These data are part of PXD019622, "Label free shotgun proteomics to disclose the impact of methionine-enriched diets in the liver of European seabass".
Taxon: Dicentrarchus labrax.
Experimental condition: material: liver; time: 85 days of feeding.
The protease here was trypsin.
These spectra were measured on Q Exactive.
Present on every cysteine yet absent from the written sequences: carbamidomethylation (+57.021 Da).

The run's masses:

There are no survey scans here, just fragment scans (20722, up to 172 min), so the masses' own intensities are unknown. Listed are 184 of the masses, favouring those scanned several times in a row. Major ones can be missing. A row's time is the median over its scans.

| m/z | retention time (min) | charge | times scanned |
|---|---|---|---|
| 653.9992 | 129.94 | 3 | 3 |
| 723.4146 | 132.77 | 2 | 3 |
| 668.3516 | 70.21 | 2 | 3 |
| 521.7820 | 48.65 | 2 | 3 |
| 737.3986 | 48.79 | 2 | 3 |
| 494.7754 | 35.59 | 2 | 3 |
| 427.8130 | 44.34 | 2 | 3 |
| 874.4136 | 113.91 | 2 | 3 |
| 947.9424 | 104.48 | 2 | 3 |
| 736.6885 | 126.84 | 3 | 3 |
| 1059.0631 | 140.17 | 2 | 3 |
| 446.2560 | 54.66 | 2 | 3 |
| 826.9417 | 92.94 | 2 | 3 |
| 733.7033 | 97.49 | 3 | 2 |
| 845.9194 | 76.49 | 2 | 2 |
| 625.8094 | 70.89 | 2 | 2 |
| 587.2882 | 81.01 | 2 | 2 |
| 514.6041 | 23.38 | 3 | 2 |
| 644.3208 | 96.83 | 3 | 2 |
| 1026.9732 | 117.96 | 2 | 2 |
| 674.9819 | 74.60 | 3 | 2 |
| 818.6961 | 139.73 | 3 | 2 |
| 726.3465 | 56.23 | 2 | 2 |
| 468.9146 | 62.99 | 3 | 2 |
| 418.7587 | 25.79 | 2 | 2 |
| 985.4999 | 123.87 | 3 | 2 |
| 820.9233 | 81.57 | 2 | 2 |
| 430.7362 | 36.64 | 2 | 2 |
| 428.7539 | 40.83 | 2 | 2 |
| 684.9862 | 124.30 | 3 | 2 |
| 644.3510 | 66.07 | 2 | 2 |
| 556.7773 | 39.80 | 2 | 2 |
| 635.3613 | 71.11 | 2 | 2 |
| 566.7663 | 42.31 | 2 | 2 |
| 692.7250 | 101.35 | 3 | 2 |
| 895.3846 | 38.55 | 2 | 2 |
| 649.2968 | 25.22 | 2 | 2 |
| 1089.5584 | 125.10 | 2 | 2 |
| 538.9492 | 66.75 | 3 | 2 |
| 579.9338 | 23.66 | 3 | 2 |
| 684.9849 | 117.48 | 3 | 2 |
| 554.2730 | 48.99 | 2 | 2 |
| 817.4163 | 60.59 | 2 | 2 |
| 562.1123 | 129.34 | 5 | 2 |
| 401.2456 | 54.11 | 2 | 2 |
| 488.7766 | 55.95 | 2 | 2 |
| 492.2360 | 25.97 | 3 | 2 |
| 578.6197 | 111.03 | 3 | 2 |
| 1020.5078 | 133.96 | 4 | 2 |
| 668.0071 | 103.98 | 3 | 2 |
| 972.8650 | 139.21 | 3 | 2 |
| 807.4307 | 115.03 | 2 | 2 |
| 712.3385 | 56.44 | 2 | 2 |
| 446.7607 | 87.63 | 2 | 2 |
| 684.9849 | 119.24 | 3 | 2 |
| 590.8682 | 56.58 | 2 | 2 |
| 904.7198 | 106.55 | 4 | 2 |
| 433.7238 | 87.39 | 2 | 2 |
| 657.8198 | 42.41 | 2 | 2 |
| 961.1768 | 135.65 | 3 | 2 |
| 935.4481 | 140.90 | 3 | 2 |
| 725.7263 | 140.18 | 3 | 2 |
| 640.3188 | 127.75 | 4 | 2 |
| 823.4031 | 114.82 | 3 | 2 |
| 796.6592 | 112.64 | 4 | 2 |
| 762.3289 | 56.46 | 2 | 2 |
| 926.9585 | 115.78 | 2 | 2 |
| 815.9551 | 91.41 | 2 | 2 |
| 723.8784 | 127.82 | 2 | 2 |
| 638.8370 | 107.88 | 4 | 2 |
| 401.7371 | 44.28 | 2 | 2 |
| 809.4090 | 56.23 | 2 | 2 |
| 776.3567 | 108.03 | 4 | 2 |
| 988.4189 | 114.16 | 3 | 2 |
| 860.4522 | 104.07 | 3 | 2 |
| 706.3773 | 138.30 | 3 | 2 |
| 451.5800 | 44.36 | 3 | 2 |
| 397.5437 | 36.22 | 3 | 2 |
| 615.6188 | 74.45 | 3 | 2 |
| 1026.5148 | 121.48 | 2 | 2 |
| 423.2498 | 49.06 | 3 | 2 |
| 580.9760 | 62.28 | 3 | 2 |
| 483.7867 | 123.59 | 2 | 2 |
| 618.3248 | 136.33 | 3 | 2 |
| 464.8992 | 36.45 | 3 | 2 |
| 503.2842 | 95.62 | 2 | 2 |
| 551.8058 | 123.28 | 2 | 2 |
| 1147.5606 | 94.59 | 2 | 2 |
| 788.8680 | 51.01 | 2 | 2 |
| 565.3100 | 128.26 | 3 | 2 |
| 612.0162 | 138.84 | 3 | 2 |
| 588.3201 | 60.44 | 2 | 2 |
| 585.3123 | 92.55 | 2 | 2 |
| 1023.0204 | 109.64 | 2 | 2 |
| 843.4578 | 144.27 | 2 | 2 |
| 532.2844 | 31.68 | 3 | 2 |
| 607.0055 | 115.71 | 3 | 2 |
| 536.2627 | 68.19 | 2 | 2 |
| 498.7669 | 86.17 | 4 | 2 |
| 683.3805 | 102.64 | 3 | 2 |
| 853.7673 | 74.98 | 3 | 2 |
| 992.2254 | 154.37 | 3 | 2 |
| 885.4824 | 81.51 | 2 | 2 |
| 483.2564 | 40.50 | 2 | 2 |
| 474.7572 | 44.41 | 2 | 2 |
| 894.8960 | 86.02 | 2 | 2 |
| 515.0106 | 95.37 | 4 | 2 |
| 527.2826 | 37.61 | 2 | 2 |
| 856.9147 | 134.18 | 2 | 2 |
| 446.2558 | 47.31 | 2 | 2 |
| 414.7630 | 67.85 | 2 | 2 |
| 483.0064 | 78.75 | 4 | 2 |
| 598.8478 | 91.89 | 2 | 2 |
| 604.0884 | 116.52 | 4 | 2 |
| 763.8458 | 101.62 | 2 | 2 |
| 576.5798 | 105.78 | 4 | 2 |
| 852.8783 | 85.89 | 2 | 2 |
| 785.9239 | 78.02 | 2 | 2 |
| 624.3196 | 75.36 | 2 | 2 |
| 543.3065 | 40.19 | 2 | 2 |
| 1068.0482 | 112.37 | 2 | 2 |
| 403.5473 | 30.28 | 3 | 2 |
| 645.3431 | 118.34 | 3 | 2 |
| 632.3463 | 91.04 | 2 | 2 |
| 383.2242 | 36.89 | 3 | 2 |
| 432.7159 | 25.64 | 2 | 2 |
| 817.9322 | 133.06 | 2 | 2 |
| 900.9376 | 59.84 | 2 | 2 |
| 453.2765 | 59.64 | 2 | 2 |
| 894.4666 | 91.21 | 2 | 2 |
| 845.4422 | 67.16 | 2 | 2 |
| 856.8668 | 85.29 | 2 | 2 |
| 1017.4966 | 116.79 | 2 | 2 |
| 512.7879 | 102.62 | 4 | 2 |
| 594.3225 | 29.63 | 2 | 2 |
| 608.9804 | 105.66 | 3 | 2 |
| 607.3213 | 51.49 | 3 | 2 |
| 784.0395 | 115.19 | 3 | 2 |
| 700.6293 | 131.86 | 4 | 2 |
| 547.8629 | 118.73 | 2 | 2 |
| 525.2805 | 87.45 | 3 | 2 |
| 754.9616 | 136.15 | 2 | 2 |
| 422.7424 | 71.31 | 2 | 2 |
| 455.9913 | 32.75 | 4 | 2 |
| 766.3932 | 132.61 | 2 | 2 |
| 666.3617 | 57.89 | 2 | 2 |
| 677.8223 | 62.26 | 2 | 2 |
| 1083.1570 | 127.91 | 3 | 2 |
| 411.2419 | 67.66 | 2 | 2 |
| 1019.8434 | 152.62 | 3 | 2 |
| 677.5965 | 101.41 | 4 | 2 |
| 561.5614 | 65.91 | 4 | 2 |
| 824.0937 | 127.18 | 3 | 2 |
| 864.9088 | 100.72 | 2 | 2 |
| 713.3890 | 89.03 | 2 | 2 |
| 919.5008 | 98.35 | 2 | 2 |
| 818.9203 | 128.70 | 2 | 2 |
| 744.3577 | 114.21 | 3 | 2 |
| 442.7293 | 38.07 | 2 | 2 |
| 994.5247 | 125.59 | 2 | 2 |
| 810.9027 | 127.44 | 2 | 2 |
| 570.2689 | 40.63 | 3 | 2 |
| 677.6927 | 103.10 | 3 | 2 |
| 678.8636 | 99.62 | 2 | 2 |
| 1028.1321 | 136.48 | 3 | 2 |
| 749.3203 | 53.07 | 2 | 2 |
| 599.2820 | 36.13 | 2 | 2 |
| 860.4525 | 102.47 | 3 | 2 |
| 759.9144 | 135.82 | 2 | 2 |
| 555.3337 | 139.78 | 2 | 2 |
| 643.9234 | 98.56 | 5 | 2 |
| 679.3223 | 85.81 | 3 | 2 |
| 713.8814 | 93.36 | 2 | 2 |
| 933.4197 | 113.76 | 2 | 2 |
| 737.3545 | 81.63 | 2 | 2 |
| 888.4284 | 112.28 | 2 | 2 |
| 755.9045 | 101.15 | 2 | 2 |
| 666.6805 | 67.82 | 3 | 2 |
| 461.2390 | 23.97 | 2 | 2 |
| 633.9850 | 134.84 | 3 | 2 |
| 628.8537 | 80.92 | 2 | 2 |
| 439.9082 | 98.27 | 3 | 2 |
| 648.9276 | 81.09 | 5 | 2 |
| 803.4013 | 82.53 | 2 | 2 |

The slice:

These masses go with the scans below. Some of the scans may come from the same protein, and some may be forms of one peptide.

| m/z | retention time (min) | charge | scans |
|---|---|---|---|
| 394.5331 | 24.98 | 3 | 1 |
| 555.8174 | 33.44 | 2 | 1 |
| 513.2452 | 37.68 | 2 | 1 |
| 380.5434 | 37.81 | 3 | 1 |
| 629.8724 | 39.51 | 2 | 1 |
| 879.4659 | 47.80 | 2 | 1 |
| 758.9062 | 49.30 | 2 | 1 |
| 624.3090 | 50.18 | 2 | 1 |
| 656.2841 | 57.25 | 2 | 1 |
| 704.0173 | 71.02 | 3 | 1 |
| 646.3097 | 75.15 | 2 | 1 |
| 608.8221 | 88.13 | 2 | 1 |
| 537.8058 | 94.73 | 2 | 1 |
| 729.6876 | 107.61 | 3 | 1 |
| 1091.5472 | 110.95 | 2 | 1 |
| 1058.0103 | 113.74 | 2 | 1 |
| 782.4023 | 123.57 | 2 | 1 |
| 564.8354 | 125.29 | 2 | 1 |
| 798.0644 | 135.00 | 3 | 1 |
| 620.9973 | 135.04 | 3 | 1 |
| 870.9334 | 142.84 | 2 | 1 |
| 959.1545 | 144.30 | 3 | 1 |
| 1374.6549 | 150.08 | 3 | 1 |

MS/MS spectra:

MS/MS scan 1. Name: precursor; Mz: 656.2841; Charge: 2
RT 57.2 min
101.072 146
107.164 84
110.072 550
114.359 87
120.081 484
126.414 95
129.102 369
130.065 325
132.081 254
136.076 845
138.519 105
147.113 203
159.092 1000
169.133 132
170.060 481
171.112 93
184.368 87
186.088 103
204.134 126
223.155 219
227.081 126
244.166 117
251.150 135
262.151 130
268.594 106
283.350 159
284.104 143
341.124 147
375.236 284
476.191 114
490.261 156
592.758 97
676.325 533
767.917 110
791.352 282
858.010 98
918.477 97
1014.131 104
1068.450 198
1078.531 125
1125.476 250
Fragment matches:
| m/z | ion |
|---|---|
| 262.151 | y2 |
| 375.236 | y3 |
| 490.261 | y4 |
| 676.325 | y6 |
| 791.352 | y7 |
| 1068.450 | y10 |
| 1125.476 | y11 |
| 136.076 | immonium Y |
| 159.092 | immonium W |
Likeliest peptide: WGGGYDGEDLSR (0.99)
Protein: Diacylglycerol kinase (A0A8C4HH78)

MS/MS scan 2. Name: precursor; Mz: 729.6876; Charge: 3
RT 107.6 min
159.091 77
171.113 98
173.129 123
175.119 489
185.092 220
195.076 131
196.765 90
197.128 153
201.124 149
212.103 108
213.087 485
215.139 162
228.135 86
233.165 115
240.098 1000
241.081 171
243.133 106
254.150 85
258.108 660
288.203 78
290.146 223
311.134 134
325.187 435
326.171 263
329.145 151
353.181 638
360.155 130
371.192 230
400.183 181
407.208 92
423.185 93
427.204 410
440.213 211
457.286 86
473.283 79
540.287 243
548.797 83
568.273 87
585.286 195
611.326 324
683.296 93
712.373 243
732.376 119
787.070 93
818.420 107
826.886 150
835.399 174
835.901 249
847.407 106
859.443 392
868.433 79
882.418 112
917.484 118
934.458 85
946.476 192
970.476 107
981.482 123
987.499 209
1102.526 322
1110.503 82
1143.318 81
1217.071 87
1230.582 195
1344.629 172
Fragment matches:
| m/z | ion |
|---|---|
| 175.119 | y1 |
| 290.146 | y2 |
| 427.204 | y3 |
| 540.287 | y4 |
| 611.326 | y5 |
| 712.373 | y6 |
| 859.443 | y7 |
| 987.499 | y8 |
| 1102.526 | y9 |
| 1230.582 | y10 |
| 1344.629 | y11 |
| 835.399 | y14++ |
| 258.108 | b2 |
| 371.192 | b3 |
| 970.476 | y8-NH3 |
| 826.886 | y14-NH3++ |
| 240.098 | b2-H2O |
| 241.081 | b2-NH3 |
| 353.181 | b3-H2O |
| 185.092 | int. PD-CO |
| 213.087 | int. PD |
| 228.135 | int. LN |
| 326.171 | int. PDL |
| 360.155 | int. FPD |
| 440.213 | int. PDLN |
| 568.273 | int. PDLNQ |
| 683.296 | int. PDLNQD |
| 835.901 | y14++ M+1 |
Likeliest peptide: EQLFPDLNQDQFTALHDR (0.99)
Protein: COMM domain-containing protein 1 (commd1, A0A8P4FWP7)

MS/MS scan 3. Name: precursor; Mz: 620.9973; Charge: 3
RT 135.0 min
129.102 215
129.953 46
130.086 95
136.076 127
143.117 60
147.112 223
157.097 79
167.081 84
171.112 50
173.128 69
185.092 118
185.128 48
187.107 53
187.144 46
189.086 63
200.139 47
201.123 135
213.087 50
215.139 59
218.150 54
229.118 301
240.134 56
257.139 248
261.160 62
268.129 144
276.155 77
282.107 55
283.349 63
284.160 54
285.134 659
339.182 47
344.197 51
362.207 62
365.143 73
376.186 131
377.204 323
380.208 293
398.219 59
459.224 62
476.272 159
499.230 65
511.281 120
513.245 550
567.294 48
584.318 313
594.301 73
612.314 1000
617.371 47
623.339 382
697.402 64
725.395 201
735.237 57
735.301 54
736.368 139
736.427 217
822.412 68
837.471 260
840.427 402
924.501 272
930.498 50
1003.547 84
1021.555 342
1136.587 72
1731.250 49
Fragment matches:
| m/z | ion |
|---|---|
| 147.112 | y1 |
| 276.155 | y2 |
| 377.204 | y3 |
| 476.272 | y4 |
| 623.339 | y5 |
| 736.427 | y6 |
| 837.471 | y7 |
| 924.501 | y8 |
| 1021.555 | y9 |
| 511.281 | y9++ |
| 1136.587 | y10 |
| 285.134 | b2 |
| 398.219 | b3 |
| 513.245 | b4 |
| 612.314 | b5 |
| 725.395 | b6 |
| 840.427 | b7 |
| 129.102 | y1-H2O |
| 130.086 | y1-NH3 |
| 1003.547 | y9-H2O |
| 380.208 | b3-H2O |
| 594.301 | b5-H2O |
| 822.412 | b7-H2O |
| 257.139 | a2 |
| 584.318 | a5 |
| 697.402 | a6 |
| 157.097 | int. PS-CO |
| 167.081 | int. PS-H2O |
| 173.128 | int. VT-CO |
| 185.092 | int. PS |
| 187.144 | int. TL-CO |
| 189.086 | int. ST |
| 201.123 | int. VT |
| 213.087 | int. DP |
| 215.139 | int. TL |
| 229.118 | int. LD |
| 261.160 | int. FL |
| 344.197 | int. TLF-H2O |
| 362.207 | int. TLF |
| 376.186 | int. FLD |
Likeliest peptide: HFLDVIDPSTLFVTEK (0.99)
Protein: Sidoreflexin (sfxn5a, A0A8C4I6Y8)

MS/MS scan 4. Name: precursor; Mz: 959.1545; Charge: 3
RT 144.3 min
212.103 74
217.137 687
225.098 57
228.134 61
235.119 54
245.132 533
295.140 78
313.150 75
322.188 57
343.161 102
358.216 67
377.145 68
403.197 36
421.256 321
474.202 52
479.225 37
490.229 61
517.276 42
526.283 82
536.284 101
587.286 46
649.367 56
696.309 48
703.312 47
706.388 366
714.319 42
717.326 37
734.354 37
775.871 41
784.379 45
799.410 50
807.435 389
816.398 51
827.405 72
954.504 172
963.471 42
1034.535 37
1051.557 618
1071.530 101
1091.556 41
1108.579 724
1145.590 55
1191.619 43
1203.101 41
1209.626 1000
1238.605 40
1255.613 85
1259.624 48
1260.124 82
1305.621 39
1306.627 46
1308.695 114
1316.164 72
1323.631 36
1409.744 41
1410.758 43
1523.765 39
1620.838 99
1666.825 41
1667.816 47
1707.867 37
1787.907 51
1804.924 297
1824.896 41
Fragment matches:
| m/z | ion |
|---|---|
| 322.188 | y2 |
| 421.256 | y3 |
| 536.284 | y4 |
| 649.367 | y5 |
| 706.388 | y6 |
| 807.435 | y7 |
| 954.504 | y8 |
| 1051.557 | y9 |
| 526.283 | y9++ |
| 1108.579 | y10 |
| 1209.626 | y11 |
| 1308.695 | y12 |
| 1409.744 | y13 |
| 1620.838 | y15 |
| 1707.867 | y16 |
| 1804.924 | y17 |
| 1259.624 | y23++ |
| 1316.164 | y24++ |
| 245.132 | b2 |
| 358.216 | b3 |
| 587.286 | b5 |
| 734.354 | b6 |
| 1071.530 | b9 |
| 1255.613 | b11 |
| 784.379 | b14++ |
| 1666.825 | b15 |
| 1824.896 | b17 |
| 1034.535 | y9-NH3 |
| 517.276 | y9-H2O++ |
| 1091.556 | y10-NH3 |
| 1191.619 | y11-H2O |
| 1787.907 | y17-NH3 |
| 717.326 | b6-NH3 |
| 775.871 | b14-NH3++ |
| 217.137 | a2 |
| 212.103 | int. PN |
| 225.098 | int. SH |
| 228.134 | int. LN |
| 235.119 | int. HP |
| 295.140 | int. PNT-H2O |
| 313.150 | int. PNT |
| 343.161 | int. LND |
| 377.145 | int. NDF |
| 403.197 | int. TGPF |
| 474.202 | int. MLND |
| 490.229 | int. LNDF |
| 1260.124 | y23++ M+1 |
| 1410.758 | y13 M+1 |
| 1667.816 | b15 M+1 |
Likeliest peptide: LMLNDFLSHPSPNTVTGPFTGLDVFR (0.99)
Protein: Hydroxymethylglutaryl-CoA synthase (hmgcs1, A0A8P4K822)

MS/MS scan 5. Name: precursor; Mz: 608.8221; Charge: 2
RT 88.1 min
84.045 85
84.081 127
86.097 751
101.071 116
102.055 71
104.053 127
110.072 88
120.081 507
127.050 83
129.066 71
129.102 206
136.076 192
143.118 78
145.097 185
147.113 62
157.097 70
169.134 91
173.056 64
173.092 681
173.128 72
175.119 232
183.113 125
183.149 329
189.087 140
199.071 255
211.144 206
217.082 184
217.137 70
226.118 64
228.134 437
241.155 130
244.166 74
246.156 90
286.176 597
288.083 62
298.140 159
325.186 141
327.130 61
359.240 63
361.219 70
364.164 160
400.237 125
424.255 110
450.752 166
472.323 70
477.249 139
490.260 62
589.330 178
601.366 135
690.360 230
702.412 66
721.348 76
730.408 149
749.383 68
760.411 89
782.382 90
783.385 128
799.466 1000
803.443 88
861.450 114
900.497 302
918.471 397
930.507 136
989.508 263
Fragment matches:
| m/z | ion |
|---|---|
| 175.119 | y1 |
| 246.156 | y2 |
| 359.240 | y3 |
| 472.323 | y4 |
| 601.366 | y5 |
| 730.408 | y6 |
| 861.450 | y7 |
| 918.471 | y8 |
| 989.508 | y9 |
| 129.066 | b2 |
| 228.134 | b3 |
| 101.071 | a2 |
| 84.045 | immonium E-H2O |
| 86.097 | immonium L/I |
| 102.055 | immonium E |
| 104.053 | immonium M |
Likeliest peptide: GAVAGMEEILAR (0.99)
Protein: Malonyl-CoA decarboxylase, mitochondrial (mlycd, A0A8P4G8T6)
Likely interfering peptide: TALMPIVESVR (2+), giving b2 173.092, b3 286.176, y3 361.219, y4 490.260, y5 589.330, y6 702.412, y7 799.466, y8 930.507

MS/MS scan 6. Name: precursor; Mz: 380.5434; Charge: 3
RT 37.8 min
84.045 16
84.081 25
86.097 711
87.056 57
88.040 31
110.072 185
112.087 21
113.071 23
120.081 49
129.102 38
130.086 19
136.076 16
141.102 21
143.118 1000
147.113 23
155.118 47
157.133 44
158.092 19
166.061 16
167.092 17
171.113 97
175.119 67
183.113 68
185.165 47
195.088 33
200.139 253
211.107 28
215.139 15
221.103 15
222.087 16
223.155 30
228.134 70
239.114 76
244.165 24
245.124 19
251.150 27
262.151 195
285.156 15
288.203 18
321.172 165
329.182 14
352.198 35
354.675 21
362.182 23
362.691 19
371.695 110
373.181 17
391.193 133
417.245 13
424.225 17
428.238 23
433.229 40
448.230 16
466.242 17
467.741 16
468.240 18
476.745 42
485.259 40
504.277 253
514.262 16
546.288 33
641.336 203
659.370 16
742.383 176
Fragment matches:
| m/z | ion |
|---|---|
| 175.119 | y1 |
| 262.151 | y2 |
| 391.193 | y3 |
| 504.277 | y4 |
| 641.336 | y5 |
| 321.172 | y5++ |
| 742.383 | y6 |
| 371.695 | y6++ |
| 428.238 | y7++ |
| 485.259 | y8++ |
| 171.113 | b2 |
| 285.156 | b3 |
| 158.092 | y1-NH3 |
| 245.124 | y2-NH3 |
| 373.181 | y3-H2O |
| 362.691 | y6-H2O++ |
| 476.745 | y8-NH3++ |
| 143.118 | a2 |
| 200.139 | int. IN-CO |
| 215.139 | int. LT |
| 221.103 | int. TH-H2O |
| 223.155 | int. HI-CO |
| 228.134 | int. IN |
| 239.114 | int. TH |
| 251.150 | int. HI |
| 329.182 | int. NLT |
| 352.198 | int. LTH |
| 466.242 | int. NLTH |
| 84.045 | immonium E-H2O |
| 86.097 | immonium L/I |
| 87.056 | immonium N |
| 110.072 | immonium H |
| 112.087 | immonium R-NH3 |
Likeliest peptide: GINLTHIESR (0.99)
Protein: Phenylalanine-4-hydroxylase (pah, A0A8C4NXA4)

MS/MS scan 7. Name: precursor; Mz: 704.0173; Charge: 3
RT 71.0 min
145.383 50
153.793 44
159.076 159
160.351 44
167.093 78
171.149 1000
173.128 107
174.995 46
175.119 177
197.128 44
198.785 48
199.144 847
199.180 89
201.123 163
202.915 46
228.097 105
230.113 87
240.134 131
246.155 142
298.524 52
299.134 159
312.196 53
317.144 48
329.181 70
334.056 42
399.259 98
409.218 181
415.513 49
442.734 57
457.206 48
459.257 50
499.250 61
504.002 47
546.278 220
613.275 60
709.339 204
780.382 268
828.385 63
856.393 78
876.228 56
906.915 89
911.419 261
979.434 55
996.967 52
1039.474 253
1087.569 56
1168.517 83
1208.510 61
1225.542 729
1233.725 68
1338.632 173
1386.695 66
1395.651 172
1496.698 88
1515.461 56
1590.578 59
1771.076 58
Fragment matches:
| m/z | ion |
|---|---|
| 175.119 | y1 |
| 246.155 | y2 |
| 409.218 | y3 |
| 546.278 | y4 |
| 709.339 | y5 |
| 780.382 | y6 |
| 911.419 | y7 |
| 1039.474 | y8 |
| 1168.517 | y9 |
| 1225.542 | y10 |
| 613.275 | y10++ |
| 1338.632 | y11 |
| 1395.651 | y12 |
| 1496.698 | y13 |
| 856.393 | y16++ |
| 906.915 | y17++ |
| 199.144 | b2 |
| 399.259 | b4 |
| 1208.510 | y10-NH3 |
| 996.967 | y19-H2O++ |
| 171.149 | a2 |
| 159.076 | int. TG |
| 173.128 | int. VT-CO |
| 201.123 | int. VT |
| 230.113 | int. TGA |
| 317.144 | int. TGAS |
| 329.181 | int. VTGA |
Likeliest peptide: VVVTGASTGIGEQMAYHYAR (0.99)
Protein: Hydroxysteroid (11-beta) dehydrogenase 1-like a (hsd11b1la, A0A8P4G5W3)

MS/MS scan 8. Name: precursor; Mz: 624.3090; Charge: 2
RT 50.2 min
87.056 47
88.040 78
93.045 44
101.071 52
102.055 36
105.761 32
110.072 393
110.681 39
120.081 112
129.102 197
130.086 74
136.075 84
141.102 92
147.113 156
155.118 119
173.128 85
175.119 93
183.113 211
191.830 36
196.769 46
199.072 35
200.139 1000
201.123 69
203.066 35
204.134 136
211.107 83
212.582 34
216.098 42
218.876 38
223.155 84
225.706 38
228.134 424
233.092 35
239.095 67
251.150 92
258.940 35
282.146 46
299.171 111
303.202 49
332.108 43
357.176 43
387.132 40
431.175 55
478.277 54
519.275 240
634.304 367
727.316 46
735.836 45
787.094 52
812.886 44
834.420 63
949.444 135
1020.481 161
Fragment matches:
| m/z | ion |
|---|---|
| 147.113 | y1 |
| 204.134 | y2 |
| 303.202 | y3 |
| 519.275 | y5 |
| 634.304 | y6 |
| 834.420 | y8 |
| 949.444 | y9 |
| 1020.481 | y10 |
| 228.134 | b2 |
| 299.171 | b3 |
| 129.102 | y1-H2O |
| 130.086 | y1-NH3 |
| 211.107 | b2-NH3 |
| 282.146 | b3-NH3 |
| 87.056 | a1 |
| 200.139 | a2 |
| 173.128 | int. SI-CO |
| 183.113 | int. SI-H2O |
| 201.123 | int. SI |
| 203.066 | int. DS |
| 332.108 | int. N[Deamidated]SE |
| 431.175 | int. DSIN[Deamidated] |
| 88.040 | immonium D |
| 102.055 | immonium E |
Likeliest peptide: NLADSIN[Deamidated]SEVGK (0.99)
Protein: Phenylalanine-4-hydroxylase (pah, A0A8C4NXA4)

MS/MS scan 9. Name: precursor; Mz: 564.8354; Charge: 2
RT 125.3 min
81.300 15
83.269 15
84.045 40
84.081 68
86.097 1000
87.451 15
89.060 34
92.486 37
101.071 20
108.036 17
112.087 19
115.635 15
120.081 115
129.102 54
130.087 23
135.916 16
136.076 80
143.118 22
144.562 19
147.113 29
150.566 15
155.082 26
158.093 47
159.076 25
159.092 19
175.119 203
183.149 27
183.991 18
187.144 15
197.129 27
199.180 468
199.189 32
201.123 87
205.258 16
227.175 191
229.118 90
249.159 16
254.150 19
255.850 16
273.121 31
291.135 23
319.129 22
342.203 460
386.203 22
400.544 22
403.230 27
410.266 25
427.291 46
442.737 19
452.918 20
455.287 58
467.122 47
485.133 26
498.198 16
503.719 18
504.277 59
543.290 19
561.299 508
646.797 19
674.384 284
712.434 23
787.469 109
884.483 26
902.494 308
Fragment matches:
| m/z | ion |
|---|---|
| 175.119 | y1 |
| 403.230 | y3 |
| 504.277 | y4 |
| 561.299 | y5 |
| 674.384 | y6 |
| 787.469 | y7 |
| 902.494 | y8 |
| 227.175 | b2 |
| 342.203 | b3 |
| 455.287 | b4 |
| 158.093 | y1-NH3 |
| 273.121 | y2-NH3 |
| 386.203 | y3-NH3 |
| 543.290 | y5-H2O |
| 884.483 | y8-H2O |
| 199.180 | a2 |
| 427.291 | a4 |
| 159.076 | int. GT |
| 201.123 | int. LD-CO |
| 229.118 | int. LD |
| 86.097 | immonium L/I |
| 112.087 | immonium R-NH3 |
Likeliest peptide: LLDLLGTLDR (0.99)
Protein: Serine/threonine-protein phosphatase 2A activator (ptpa, A0A8C4EYI6)

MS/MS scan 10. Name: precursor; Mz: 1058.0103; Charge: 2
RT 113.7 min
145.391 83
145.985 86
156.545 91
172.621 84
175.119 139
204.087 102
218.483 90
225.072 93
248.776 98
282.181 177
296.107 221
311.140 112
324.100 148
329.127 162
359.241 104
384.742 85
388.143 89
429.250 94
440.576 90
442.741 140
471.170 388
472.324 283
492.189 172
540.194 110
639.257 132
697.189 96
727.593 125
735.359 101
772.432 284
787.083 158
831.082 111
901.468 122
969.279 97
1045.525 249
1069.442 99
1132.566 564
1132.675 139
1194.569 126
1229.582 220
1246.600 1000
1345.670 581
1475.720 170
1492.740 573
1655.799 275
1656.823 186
Fragment matches:
| m/z | ion |
|---|---|
| 175.119 | y1 |
| 359.241 | y3 |
| 472.324 | y4 |
| 772.432 | y7 |
| 901.468 | y8 |
| 1045.525 | y10 |
| 1132.566 | y11 |
| 1246.600 | y12 |
| 1345.670 | y13 |
| 1492.740 | y14 |
| 1655.799 | y15 |
| 1229.582 | y12-NH3 |
| 1475.720 | y14-NH3 |
| 282.181 | b3-H2O |
| 296.107 | int. CY-CO |
| 311.140 | int. YF |
| 324.100 | int. CY |
| 471.170 | int. CYF |
Likeliest peptide: LSVCYFVNSGSEANDLALR (0.99)
Protein: Ethanolamine-phosphate phospho-lyase (A0A8C4I5X6)

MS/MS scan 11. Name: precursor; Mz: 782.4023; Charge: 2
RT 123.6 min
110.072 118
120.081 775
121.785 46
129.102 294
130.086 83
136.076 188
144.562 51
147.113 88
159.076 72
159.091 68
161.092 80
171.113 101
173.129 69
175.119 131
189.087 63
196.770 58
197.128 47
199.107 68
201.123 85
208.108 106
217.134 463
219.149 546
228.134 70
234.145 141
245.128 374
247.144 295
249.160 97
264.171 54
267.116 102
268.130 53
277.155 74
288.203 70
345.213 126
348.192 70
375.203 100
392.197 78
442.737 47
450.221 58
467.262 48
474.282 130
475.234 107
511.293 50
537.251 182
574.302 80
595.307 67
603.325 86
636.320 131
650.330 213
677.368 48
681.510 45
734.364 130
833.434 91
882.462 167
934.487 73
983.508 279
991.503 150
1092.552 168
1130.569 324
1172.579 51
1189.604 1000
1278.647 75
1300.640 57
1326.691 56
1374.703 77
Fragment matches:
| m/z | ion |
|---|---|
| 175.119 | y1 |
| 288.203 | y2 |
| 474.282 | y3 |
| 603.325 | y4 |
| 734.364 | y5 |
| 833.434 | y6 |
| 934.487 | y7 |
| 991.503 | y8 |
| 1092.552 | y9 |
| 1189.604 | y10 |
| 595.307 | y10++ |
| 247.144 | b2 |
| 375.203 | b3 |
| 1172.579 | y10-NH3 |
| 1300.640 | y11-NH3 |
| 650.330 | y11-H2O++ |
| 219.149 | a2 |
| 159.076 | int. TG |
| 171.113 | int. PT-CO |
| 173.129 | int. TV-CO |
| 199.107 | int. PT |
| 201.123 | int. TV |
| 228.134 | int. VQ |
| 120.081 | immonium F |
| 159.091 | immonium W |
Likeliest peptide: FVQPTGTVMEWLR (0.99)
Protein: Phospholipase B-like (plbd2, A0A8C4H9W6)

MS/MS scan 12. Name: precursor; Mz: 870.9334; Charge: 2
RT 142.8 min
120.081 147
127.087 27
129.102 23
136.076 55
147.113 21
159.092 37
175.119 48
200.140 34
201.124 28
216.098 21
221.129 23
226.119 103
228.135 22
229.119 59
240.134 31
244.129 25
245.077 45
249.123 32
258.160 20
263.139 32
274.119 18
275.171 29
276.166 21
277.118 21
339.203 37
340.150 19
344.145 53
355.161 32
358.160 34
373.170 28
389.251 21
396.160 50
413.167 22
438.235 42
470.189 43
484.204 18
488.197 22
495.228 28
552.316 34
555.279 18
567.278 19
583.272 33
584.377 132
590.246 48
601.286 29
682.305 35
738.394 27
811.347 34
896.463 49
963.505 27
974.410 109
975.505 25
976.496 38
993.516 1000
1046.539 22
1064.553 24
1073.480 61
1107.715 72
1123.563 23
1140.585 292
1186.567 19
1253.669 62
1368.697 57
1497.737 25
Fragment matches:
| m/z | ion |
|---|---|
| 175.119 | y1 |
| 276.166 | y2 |
| 389.251 | y3 |
| 552.316 | y4 |
| 738.394 | y5 |
| 896.463 | y7 |
| 993.516 | y8 |
| 1140.585 | y9 |
| 1253.669 | y10 |
| 1368.697 | y11 |
| 1497.737 | y12 |
| 244.129 | b3 |
| 373.170 | b4 |
| 488.197 | b5 |
| 601.286 | b6 |
| 975.505 | y8-H2O |
| 976.496 | y8-NH3 |
| 1123.563 | y9-NH3 |
| 226.119 | b3-H2O |
| 355.161 | b4-H2O |
| 470.189 | b5-H2O |
| 583.272 | b6-H2O |
| 201.124 | int. VE-CO |
| 229.119 | int. VE |
| 245.077 | int. ED |
| 340.150 | int. EDL-H2O |
| 344.145 | int. VED |
| 358.160 | int. EDL |
| 120.081 | immonium F |
| 136.076 | immonium Y |
| 159.092 | immonium W |
Likeliest peptide: GSVEDLFPGTWYLTR (0.99)
Protein: Hydroxymethylglutaryl-CoA synthase (hmgcs1, A0A8P4K822)

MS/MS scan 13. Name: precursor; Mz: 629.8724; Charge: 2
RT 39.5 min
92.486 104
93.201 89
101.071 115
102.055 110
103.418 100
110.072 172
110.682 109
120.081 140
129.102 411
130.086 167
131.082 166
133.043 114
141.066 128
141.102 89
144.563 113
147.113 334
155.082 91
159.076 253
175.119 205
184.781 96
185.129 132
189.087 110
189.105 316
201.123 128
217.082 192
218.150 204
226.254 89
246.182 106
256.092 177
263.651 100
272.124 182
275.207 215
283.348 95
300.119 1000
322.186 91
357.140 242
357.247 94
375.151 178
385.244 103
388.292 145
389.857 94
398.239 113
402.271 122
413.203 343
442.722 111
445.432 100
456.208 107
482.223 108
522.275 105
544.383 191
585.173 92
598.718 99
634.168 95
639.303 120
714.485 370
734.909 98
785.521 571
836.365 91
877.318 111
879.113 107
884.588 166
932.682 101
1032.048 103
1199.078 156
Fragment matches:
| m/z | ion |
|---|---|
| 147.113 | y1 |
| 275.207 | y2 |
| 388.292 | y3 |
| 544.383 | y5 |
| 714.485 | y7 |
| 785.521 | y8 |
| 884.588 | y9 |
| 159.076 | b2 |
| 375.151 | b4 |
| 129.102 | y1-H2O |
| 130.086 | y1-NH3 |
| 141.066 | b2-H2O |
| 256.092 | b3-H2O |
| 357.140 | b4-H2O |
| 456.208 | b5-H2O |
| 131.082 | a2 |
Likeliest peptide: GTDTVAGIGVIKK (0.99)
Protein: Nicotinamide phosphoribosyltransferase (nampt1, A0A8C4IQ39)

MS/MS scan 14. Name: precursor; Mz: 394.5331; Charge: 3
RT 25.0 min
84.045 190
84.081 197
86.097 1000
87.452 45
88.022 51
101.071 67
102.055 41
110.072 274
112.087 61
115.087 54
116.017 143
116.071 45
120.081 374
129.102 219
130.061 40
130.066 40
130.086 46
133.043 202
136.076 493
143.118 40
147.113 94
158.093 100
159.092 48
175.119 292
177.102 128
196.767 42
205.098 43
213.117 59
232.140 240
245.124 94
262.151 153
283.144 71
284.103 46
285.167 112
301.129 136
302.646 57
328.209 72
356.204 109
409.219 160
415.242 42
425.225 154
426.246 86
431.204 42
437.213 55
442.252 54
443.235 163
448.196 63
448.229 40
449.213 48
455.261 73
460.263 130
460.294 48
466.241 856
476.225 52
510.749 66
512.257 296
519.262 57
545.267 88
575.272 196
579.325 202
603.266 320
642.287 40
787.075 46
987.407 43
Fragment matches:
| m/z | ion |
|---|---|
| 175.119 | y1 |
| 262.151 | y2 |
| 409.219 | y3 |
| 466.241 | y4 |
| 579.325 | y5 |
| 449.213 | y8++ |
| 285.167 | b2 |
| 356.204 | b3 |
| 443.235 | b4 |
| 603.266 | b5 |
| 158.093 | y1-NH3 |
| 245.124 | y2-NH3 |
| 448.229 | y4-H2O |
| 425.225 | b4-H2O |
| 213.117 | b4-H2O++ |
| 328.209 | a3 |
| 415.242 | a4 |
| 575.272 | a5 |
| 177.102 | int. GF-CO |
| 205.098 | int. GF |
| 84.045 | immonium Q-NH3 |
| 86.097 | immonium L/I |
| 101.071 | immonium Q |
| 112.087 | immonium R-NH3 |
| 120.081 | immonium F |
| 133.043 | immonium C(cam) |
Likeliest peptide: RQASCLGFSR (0.99)
Protein: Apolipoprotein M (LOC127358085, A0A8P4G5L4)

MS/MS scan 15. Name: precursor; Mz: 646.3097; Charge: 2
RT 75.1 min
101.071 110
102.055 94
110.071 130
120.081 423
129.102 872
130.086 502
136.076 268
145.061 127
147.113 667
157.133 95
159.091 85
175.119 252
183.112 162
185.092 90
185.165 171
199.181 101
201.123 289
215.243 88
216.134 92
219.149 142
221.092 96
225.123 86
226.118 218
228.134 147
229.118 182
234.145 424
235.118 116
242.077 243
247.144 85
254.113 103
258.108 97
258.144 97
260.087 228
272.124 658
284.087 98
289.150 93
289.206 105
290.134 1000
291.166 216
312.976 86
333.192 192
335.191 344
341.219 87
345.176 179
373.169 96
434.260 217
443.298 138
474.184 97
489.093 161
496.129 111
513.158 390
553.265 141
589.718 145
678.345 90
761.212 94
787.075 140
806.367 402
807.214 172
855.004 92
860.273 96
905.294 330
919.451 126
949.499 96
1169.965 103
Fragment matches:
| m/z | ion |
|---|---|
| 147.113 | y1 |
| 333.192 | y2 |
| 806.367 | y6 |
| 919.451 | y7 |
| 145.061 | b2 |
| 260.087 | b3 |
| 373.169 | b4 |
| 129.102 | y1-H2O |
| 130.086 | y1-NH3 |
| 242.077 | b3-H2O |
| 345.176 | a4 |
| 474.184 | int. SEQE |
| 101.071 | immonium Q |
| 102.055 | immonium E |
| 159.091 | immonium W |
Likeliest peptide: GSDLLSEQEWK (0.99)
Protein: Malonyl-CoA decarboxylase, mitochondrial (mlycd, A0A8P4G8T6)

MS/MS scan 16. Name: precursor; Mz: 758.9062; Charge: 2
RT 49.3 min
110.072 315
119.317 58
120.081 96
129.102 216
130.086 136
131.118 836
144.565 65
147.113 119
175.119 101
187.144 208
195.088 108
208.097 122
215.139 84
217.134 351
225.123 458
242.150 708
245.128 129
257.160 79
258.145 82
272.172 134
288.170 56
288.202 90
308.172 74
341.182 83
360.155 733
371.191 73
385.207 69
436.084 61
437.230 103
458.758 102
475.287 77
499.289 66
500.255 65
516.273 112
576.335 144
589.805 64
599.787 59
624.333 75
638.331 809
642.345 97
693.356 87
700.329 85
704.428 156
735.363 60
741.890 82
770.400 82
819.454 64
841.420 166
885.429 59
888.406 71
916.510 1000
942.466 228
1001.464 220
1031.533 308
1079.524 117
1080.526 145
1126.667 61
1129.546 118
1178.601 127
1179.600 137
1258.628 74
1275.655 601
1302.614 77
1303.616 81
Fragment matches:
| m/z | ion |
|---|---|
| 147.113 | y1 |
| 475.287 | y4 |
| 576.335 | y5 |
| 704.428 | y6 |
| 819.454 | y7 |
| 916.510 | y8 |
| 458.758 | y8++ |
| 1031.533 | y9 |
| 516.273 | y9++ |
| 1178.601 | y10 |
| 589.805 | y10++ |
| 1275.655 | y11 |
| 638.331 | y11++ |
| 242.150 | b2 |
| 1129.546 | b10 |
| 129.102 | y1-H2O |
| 130.086 | y1-NH3 |
| 257.160 | y2-H2O |
| 258.145 | y2-NH3 |
| 1258.628 | y11-NH3 |
| 693.356 | y12-H2O++ |
| 225.123 | b2-NH3 |
| 217.134 | int. PF-CO |
| 245.128 | int. PF |
| 341.182 | int. PDK |
| 360.155 | int. PFD |
| 642.345 | int. PDKTSL |
| 700.329 | int. PFDPDK |
| 120.081 | immonium F |
| 1179.600 | y10 M+1 |
Likeliest peptide: LQPFDPDKTSLQK (0.99)
Protein: Phenylalanine-4-hydroxylase (pah, A0A8C4NXA4)

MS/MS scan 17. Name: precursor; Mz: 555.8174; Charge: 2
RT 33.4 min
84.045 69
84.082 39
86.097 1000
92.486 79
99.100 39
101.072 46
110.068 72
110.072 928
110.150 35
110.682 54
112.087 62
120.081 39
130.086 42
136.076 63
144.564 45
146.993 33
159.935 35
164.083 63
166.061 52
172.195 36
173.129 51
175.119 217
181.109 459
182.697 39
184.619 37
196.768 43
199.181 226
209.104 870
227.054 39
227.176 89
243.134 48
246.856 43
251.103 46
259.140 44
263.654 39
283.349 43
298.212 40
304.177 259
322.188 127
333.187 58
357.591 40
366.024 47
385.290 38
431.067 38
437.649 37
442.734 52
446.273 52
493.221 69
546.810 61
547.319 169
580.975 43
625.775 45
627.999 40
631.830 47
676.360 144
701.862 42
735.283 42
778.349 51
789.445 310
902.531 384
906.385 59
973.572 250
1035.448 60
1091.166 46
Fragment matches:
| m/z | ion |
|---|---|
| 175.119 | y1 |
| 446.273 | y4 |
| 547.319 | y5 |
| 676.360 | y6 |
| 789.445 | y7 |
| 902.531 | y8 |
| 973.572 | y9 |
| 209.104 | b2 |
| 322.188 | b3 |
| 333.187 | b6++ |
| 259.140 | y2-NH3 |
| 304.177 | b3-H2O |
| 181.109 | a2 |
| 546.810 | p-H2O++ |
| 199.181 | int. LL-CO |
| 227.176 | int. LL |
| 243.134 | int. LE |
| 298.212 | int. ALL |
| 84.045 | immonium E-H2O |
| 86.097 | immonium L/I |
| 110.072 | immonium H |
| 112.087 | immonium R-NH3 |
Likeliest peptide: HALLETAVTR (0.99)
Protein: Sidoreflexin (sfxn5a, A0A8C4I6Y8)

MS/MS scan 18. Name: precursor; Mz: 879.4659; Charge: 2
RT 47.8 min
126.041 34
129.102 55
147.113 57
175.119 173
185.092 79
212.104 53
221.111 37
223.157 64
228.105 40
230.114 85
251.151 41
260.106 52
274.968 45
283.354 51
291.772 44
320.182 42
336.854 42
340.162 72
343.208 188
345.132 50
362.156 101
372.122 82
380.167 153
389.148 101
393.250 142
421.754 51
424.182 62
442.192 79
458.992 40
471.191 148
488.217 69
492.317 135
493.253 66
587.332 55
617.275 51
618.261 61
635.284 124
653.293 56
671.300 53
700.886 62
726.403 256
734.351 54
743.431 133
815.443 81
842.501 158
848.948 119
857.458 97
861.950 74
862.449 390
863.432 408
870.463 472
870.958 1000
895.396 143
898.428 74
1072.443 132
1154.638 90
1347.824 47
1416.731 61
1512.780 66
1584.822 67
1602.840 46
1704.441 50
Fragment matches:
| m/z | ion |
|---|---|
| 175.119 | y1 |
| 343.208 | y3 |
| 743.431 | y6 |
| 842.501 | y7 |
| 421.754 | y7++ |
| 700.886 | y12++ |
| 815.443 | y14++ |
| 230.114 | b2 |
| 1512.780 | b13 |
| 726.403 | y6-NH3 |
| 1154.638 | y10-NH3 |
| 212.104 | b2-H2O |
| 340.162 | b3-H2O |
| 442.192 | b4-NH3 |
| 671.300 | b6-NH3 |
| 898.428 | b8-H2O |
| 870.463 | p-H2O++ |
| 870.958 | p-NH3++ |
Likeliest peptide: QTQTQTVEVPFRPAR (0.99)
Protein: Cytoplasmic aconitate hydratase (A0A8C4E7S4)

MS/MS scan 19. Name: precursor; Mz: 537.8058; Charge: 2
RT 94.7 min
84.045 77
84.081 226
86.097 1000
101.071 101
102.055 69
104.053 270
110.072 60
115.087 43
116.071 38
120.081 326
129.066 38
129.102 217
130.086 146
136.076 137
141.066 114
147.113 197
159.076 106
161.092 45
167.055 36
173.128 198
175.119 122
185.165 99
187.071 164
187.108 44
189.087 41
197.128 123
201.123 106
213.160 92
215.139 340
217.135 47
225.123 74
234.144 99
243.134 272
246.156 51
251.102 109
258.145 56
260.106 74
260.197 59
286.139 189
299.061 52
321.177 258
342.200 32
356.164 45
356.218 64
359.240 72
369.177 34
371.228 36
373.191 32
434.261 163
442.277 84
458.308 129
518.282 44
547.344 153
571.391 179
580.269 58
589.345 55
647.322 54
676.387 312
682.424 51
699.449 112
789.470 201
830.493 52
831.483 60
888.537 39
Fragment matches:
| m/z | ion |
|---|---|
| 147.113 | y1 |
| 234.144 | y2 |
| 321.177 | y3 |
| 434.261 | y4 |
| 547.344 | y5 |
| 676.387 | y6 |
| 789.470 | y7 |
| 888.537 | y8 |
| 187.071 | b2 |
| 286.139 | b3 |
| 129.102 | y1-H2O |
| 130.086 | y1-NH3 |
| 159.076 | a2 |
| 258.145 | a3 |
| 342.200 | int. VLE |
| 356.218 | int. LEI |
| 84.045 | immonium E-H2O |
| 84.081 | immonium K-NH3 |
| 86.097 | immonium L/I |
| 102.055 | immonium E |
Likeliest peptide: ADVLEIISSK (0.99)
Protein: Malonyl-CoA decarboxylase, mitochondrial (mlycd, A0A8P4G8T6)
Likely interfering peptide: ELMQIVLAR (2+), giving y1 175.119, b2 243.134, y2 246.156, y3 359.240, y4 458.308, y5 571.391, y6 699.449, y7 830.493

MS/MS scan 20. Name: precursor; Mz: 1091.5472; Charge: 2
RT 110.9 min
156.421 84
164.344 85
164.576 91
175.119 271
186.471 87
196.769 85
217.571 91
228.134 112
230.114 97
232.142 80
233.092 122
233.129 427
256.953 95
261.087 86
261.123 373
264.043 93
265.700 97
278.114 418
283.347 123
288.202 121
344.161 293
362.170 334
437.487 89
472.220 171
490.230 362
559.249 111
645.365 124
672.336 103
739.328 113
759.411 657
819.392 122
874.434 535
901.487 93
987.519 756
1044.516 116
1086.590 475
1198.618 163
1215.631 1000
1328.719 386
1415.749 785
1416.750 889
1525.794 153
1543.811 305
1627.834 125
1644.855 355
Fragment matches:
| m/z | ion |
|---|---|
| 175.119 | y1 |
| 288.202 | y2 |
| 645.365 | y5 |
| 759.411 | y6 |
| 874.434 | y7 |
| 987.519 | y8 |
| 1086.590 | y9 |
| 1215.631 | y10 |
| 1328.719 | y11 |
| 1415.749 | y12 |
| 1543.811 | y13 |
| 1644.855 | y14 |
| 278.114 | b2 |
| 1198.618 | y10-NH3 |
| 1525.794 | y13-H2O |
| 1627.834 | y14-NH3 |
| 261.087 | b2-NH3 |
| 230.114 | int. TQ |
| 233.129 | int. PY-CO |
| 261.123 | int. PY |
| 344.161 | int. PYT-H2O |
| 362.170 | int. PYT |
| 490.230 | int. PYTQ |
| 1416.750 | y12 M+1 |
Likeliest peptide: YNPYTQSIEVLDNTQQLR (0.99)
Protein: Phenylalanine-4-hydroxylase (pah, A0A8C4NXA4)

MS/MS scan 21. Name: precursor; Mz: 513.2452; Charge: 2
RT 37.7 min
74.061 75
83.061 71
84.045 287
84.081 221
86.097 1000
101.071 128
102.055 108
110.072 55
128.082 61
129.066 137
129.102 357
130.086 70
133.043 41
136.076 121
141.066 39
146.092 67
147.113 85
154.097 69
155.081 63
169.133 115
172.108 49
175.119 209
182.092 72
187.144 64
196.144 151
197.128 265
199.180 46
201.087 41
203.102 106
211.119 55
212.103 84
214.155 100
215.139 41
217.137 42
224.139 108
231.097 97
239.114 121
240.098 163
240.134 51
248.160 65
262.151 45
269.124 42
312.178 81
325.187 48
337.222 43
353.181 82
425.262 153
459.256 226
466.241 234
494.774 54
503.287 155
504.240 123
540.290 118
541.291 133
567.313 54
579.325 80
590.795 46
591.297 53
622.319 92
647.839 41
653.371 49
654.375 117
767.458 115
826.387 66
Compared with scan 14, this peptide measures about 156.10 Da lighter. The peaks in common include that scan's y1, y2, y4 and y5.
Fragment matches:
| m/z | ion |
|---|---|
| 175.119 | y1 |
| 262.151 | y2 |
| 466.241 | y4 |
| 579.325 | y5 |
| 826.387 | y7 |
| 182.092 | b2-H2O |
| 269.124 | b3-H2O |
| 101.071 | a1 |
| 172.108 | a2 |
| 504.240 | p-H2O++ |
| 84.045 | immonium Q-NH3 |
| 86.097 | immonium L/I |
| 133.043 | immonium C(cam) |
Likeliest peptide: QASCLGFSR (0.99)
Protein: Apolipoprotein M (LOC127358085, A0A8P4G5L4)

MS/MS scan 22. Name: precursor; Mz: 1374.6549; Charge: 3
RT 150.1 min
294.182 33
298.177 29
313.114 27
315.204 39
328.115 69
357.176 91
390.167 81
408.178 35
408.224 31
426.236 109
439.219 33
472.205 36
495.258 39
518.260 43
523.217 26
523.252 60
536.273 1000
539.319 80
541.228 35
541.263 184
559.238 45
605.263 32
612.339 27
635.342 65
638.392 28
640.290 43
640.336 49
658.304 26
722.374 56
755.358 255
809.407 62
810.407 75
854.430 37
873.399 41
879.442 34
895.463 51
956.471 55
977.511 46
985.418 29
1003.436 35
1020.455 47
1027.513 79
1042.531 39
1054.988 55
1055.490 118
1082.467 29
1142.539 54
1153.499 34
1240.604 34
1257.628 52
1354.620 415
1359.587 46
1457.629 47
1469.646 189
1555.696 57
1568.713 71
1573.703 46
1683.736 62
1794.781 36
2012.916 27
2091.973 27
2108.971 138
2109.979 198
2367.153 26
Fragment matches:
| m/z | ion |
|---|---|
| 439.219 | y3 |
| 536.273 | y4 |
| 635.342 | y5 |
| 722.374 | y6 |
| 809.407 | y7 |
| 956.471 | y8 |
| 1027.513 | y9 |
| 1142.539 | y10 |
| 1354.620 | y12 |
| 1469.646 | y13 |
| 1568.713 | y14 |
| 1683.736 | y15 |
| 2108.971 | y19 |
| 1054.988 | y19++ |
| 357.176 | b3 |
| 472.205 | b4 |
| 559.238 | b5 |
| 658.304 | b6 |
| 873.399 | b8 |
| 518.260 | y4-H2O |
| 1794.781 | y16-NH3 |
| 541.228 | b5-H2O |
| 640.290 | b6-H2O |
| 1003.436 | b9-NH3 |
| 1359.587 | b13-NH3 |
| 298.177 | int. PSL |
| 328.115 | int. DPD |
| 390.167 | int. PYE |
| 426.236 | int. NPLT |
| 539.319 | int. PLTNL |
| 541.263 | int. PSLQD |
| 638.392 | int. PLTNLV |
| 640.336 | int. PSLQDV |
| 1055.490 | y19++ M+1 |
| 2109.979 | y19 M+1 |
Likeliest peptide: DLQDSVNTFGANNPLTNLVPSLQDVDPDDAFSSVPYEK (0.99)
Protein: Leukotriene A(4) hydrolase (lta4h, A0A8P4G1J4)

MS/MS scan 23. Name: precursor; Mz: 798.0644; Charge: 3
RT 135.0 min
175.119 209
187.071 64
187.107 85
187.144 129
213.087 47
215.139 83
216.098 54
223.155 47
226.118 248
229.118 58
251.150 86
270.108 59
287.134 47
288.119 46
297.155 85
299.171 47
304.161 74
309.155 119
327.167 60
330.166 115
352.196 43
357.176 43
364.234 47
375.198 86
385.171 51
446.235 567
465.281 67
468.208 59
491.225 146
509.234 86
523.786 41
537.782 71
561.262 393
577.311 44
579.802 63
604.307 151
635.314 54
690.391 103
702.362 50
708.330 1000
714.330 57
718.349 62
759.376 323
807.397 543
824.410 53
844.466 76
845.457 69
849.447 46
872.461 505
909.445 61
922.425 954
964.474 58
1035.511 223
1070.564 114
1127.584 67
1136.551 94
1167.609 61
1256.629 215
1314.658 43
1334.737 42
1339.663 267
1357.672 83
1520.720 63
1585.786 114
Fragment matches:
| m/z | ion |
|---|---|
| 175.119 | y1 |
| 304.161 | y2 |
| 375.198 | y3 |
| 446.235 | y4 |
| 561.262 | y5 |
| 708.330 | y6 |
| 807.397 | y7 |
| 922.425 | y8 |
| 1035.511 | y9 |
| 1136.551 | y10 |
| 1520.720 | y14 |
| 509.234 | b5 |
| 759.376 | b7 |
| 872.461 | b8 |
| 1070.564 | b10 |
| 1127.584 | b11 |
| 1256.629 | b12 |
| 1357.672 | b13 |
| 1585.786 | b15 |
| 287.134 | y2-NH3 |
| 491.225 | b5-H2O |
| 604.307 | b6-H2O |
| 1339.663 | b13-H2O |
| 844.466 | a8 |
| 187.071 | int. GE |
| 187.144 | int. TI-CO |
| 215.139 | int. TI |
| 223.155 | int. IH-CO |
| 226.118 | int. PQ |
| 229.118 | int. LD |
| 251.150 | int. IH |
| 270.108 | int. TGE-H2O |
| 288.119 | int. TGE |
| 297.155 | int. APQ |
| 309.155 | int. PQT-H2O |
| 327.167 | int. PQT |
| 330.166 | int. TLD |
| 352.196 | int. TIH |
| 364.234 | int. IHL |
| 385.171 | int. PTGE |
| 465.281 | int. TIHL |
| 577.311 | int. PQTIH |
| 690.391 | int. PQTIHL |
Likeliest peptide: [Gln->pyro-Glu]-QAPQTIHLPTGETLDVFDAAER (0.99)
Protein: Cytoplasmic aconitate hydratase (A0A8C4E7S4)

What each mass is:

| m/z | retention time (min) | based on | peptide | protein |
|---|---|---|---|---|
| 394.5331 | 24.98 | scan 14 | RQASCLGFSR | Apolipoprotein M (A0A8P4G5L4) |
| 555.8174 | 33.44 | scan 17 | HALLETAVTR | sfxn5a |
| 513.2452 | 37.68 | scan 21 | QASCLGFSR | Apolipoprotein M (A0A8P4G5L4) |
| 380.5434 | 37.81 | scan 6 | GINLTHIESR | pah |
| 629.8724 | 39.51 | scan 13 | GTDTVAGIGVIKK | nampt1 |
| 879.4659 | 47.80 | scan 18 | QTQTQTVEVPFRPAR | Cytoplasmic aconitate hydratase (A0A8C4E7S4) |
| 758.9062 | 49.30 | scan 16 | LQPFDPDKTSLQK | pah |
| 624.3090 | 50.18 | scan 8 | NLADSIN[Deamidated]SEVGK | pah |
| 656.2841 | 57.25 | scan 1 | WGGGYDGEDLSR | Diacylglycerol kinase (A0A8C4HH78) |
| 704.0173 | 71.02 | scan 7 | VVVTGASTGIGEQMAYHYAR | hsd11b1la |
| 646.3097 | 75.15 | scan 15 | GSDLLSEQEWK | mlycd |
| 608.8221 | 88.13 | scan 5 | GAVAGMEEILAR | mlycd |
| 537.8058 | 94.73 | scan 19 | ADVLEIISSK | mlycd |
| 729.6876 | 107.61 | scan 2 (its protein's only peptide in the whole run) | EQLFPDLNQDQFTALHDR | commd1 (rests on one peptide) |
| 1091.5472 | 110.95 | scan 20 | YNPYTQSIEVLDNTQQLR | pah |
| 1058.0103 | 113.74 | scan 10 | LSVCYFVNSGSEANDLALR | Ethanolamine-phosphate phospho-lyase (A0A8C4I5X6) |
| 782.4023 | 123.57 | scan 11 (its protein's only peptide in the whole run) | FVQPTGTVMEWLR | plbd2 (rests on one peptide) |
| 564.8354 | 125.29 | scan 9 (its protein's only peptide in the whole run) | LLDLLGTLDR | ptpa (rests on one peptide) |
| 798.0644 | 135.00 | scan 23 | [Gln->pyro-Glu]-QAPQTIHLPTGETLDVFDAAER | Cytoplasmic aconitate hydratase (A0A8C4E7S4) |
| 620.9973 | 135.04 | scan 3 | HFLDVIDPSTLFVTEK | sfxn5a |
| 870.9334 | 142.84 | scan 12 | GSVEDLFPGTWYLTR | hmgcs1 |
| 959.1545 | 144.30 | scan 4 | LMLNDFLSHPSPNTVTGPFTGLDVFR | hmgcs1 |
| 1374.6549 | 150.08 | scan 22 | DLQDSVNTFGANNPLTNLVPSLQDVDPDDAFSSVPYEK | lta4h |

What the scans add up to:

- Scans 3 and 17: 2 peptides of Sidoreflexin (sfxn5a, A0A8C4I6Y8). These scans cover residues 25-40 and 229-238 of its 322 residues.
- Scans 4 and 12: 2 peptides of Hydroxymethylglutaryl-CoA synthase (hmgcs1, A0A8P4K822). These scans cover residues 278-303 and 444-458 of its 516 residues.
- Scans 5, 15 and 19: 3 peptides of Malonyl-CoA decarboxylase, mitochondrial (mlycd, A0A8P4G8T6). These scans cover residues 44-55, 165-174 and 358-368 of its 504 residues.
- Scans 6, 8, 16 and 20: 4 peptides of Phenylalanine-4-hydroxylase (pah, A0A8C4NXA4). These scans cover residues 67-76, 372-384 and 422-451 of its 460 residues.
- Scans 14 and 21: 2 peptides of Apolipoprotein M (LOC127358085, A0A8P4G5L4). These scans cover residues 181-190 of its 214 residues.
- Scans 18 and 23: 2 peptides of Cytoplasmic aconitate hydratase (A0A8C4E7S4). These scans cover residues 72-86 and 753-774 of its 906 residues.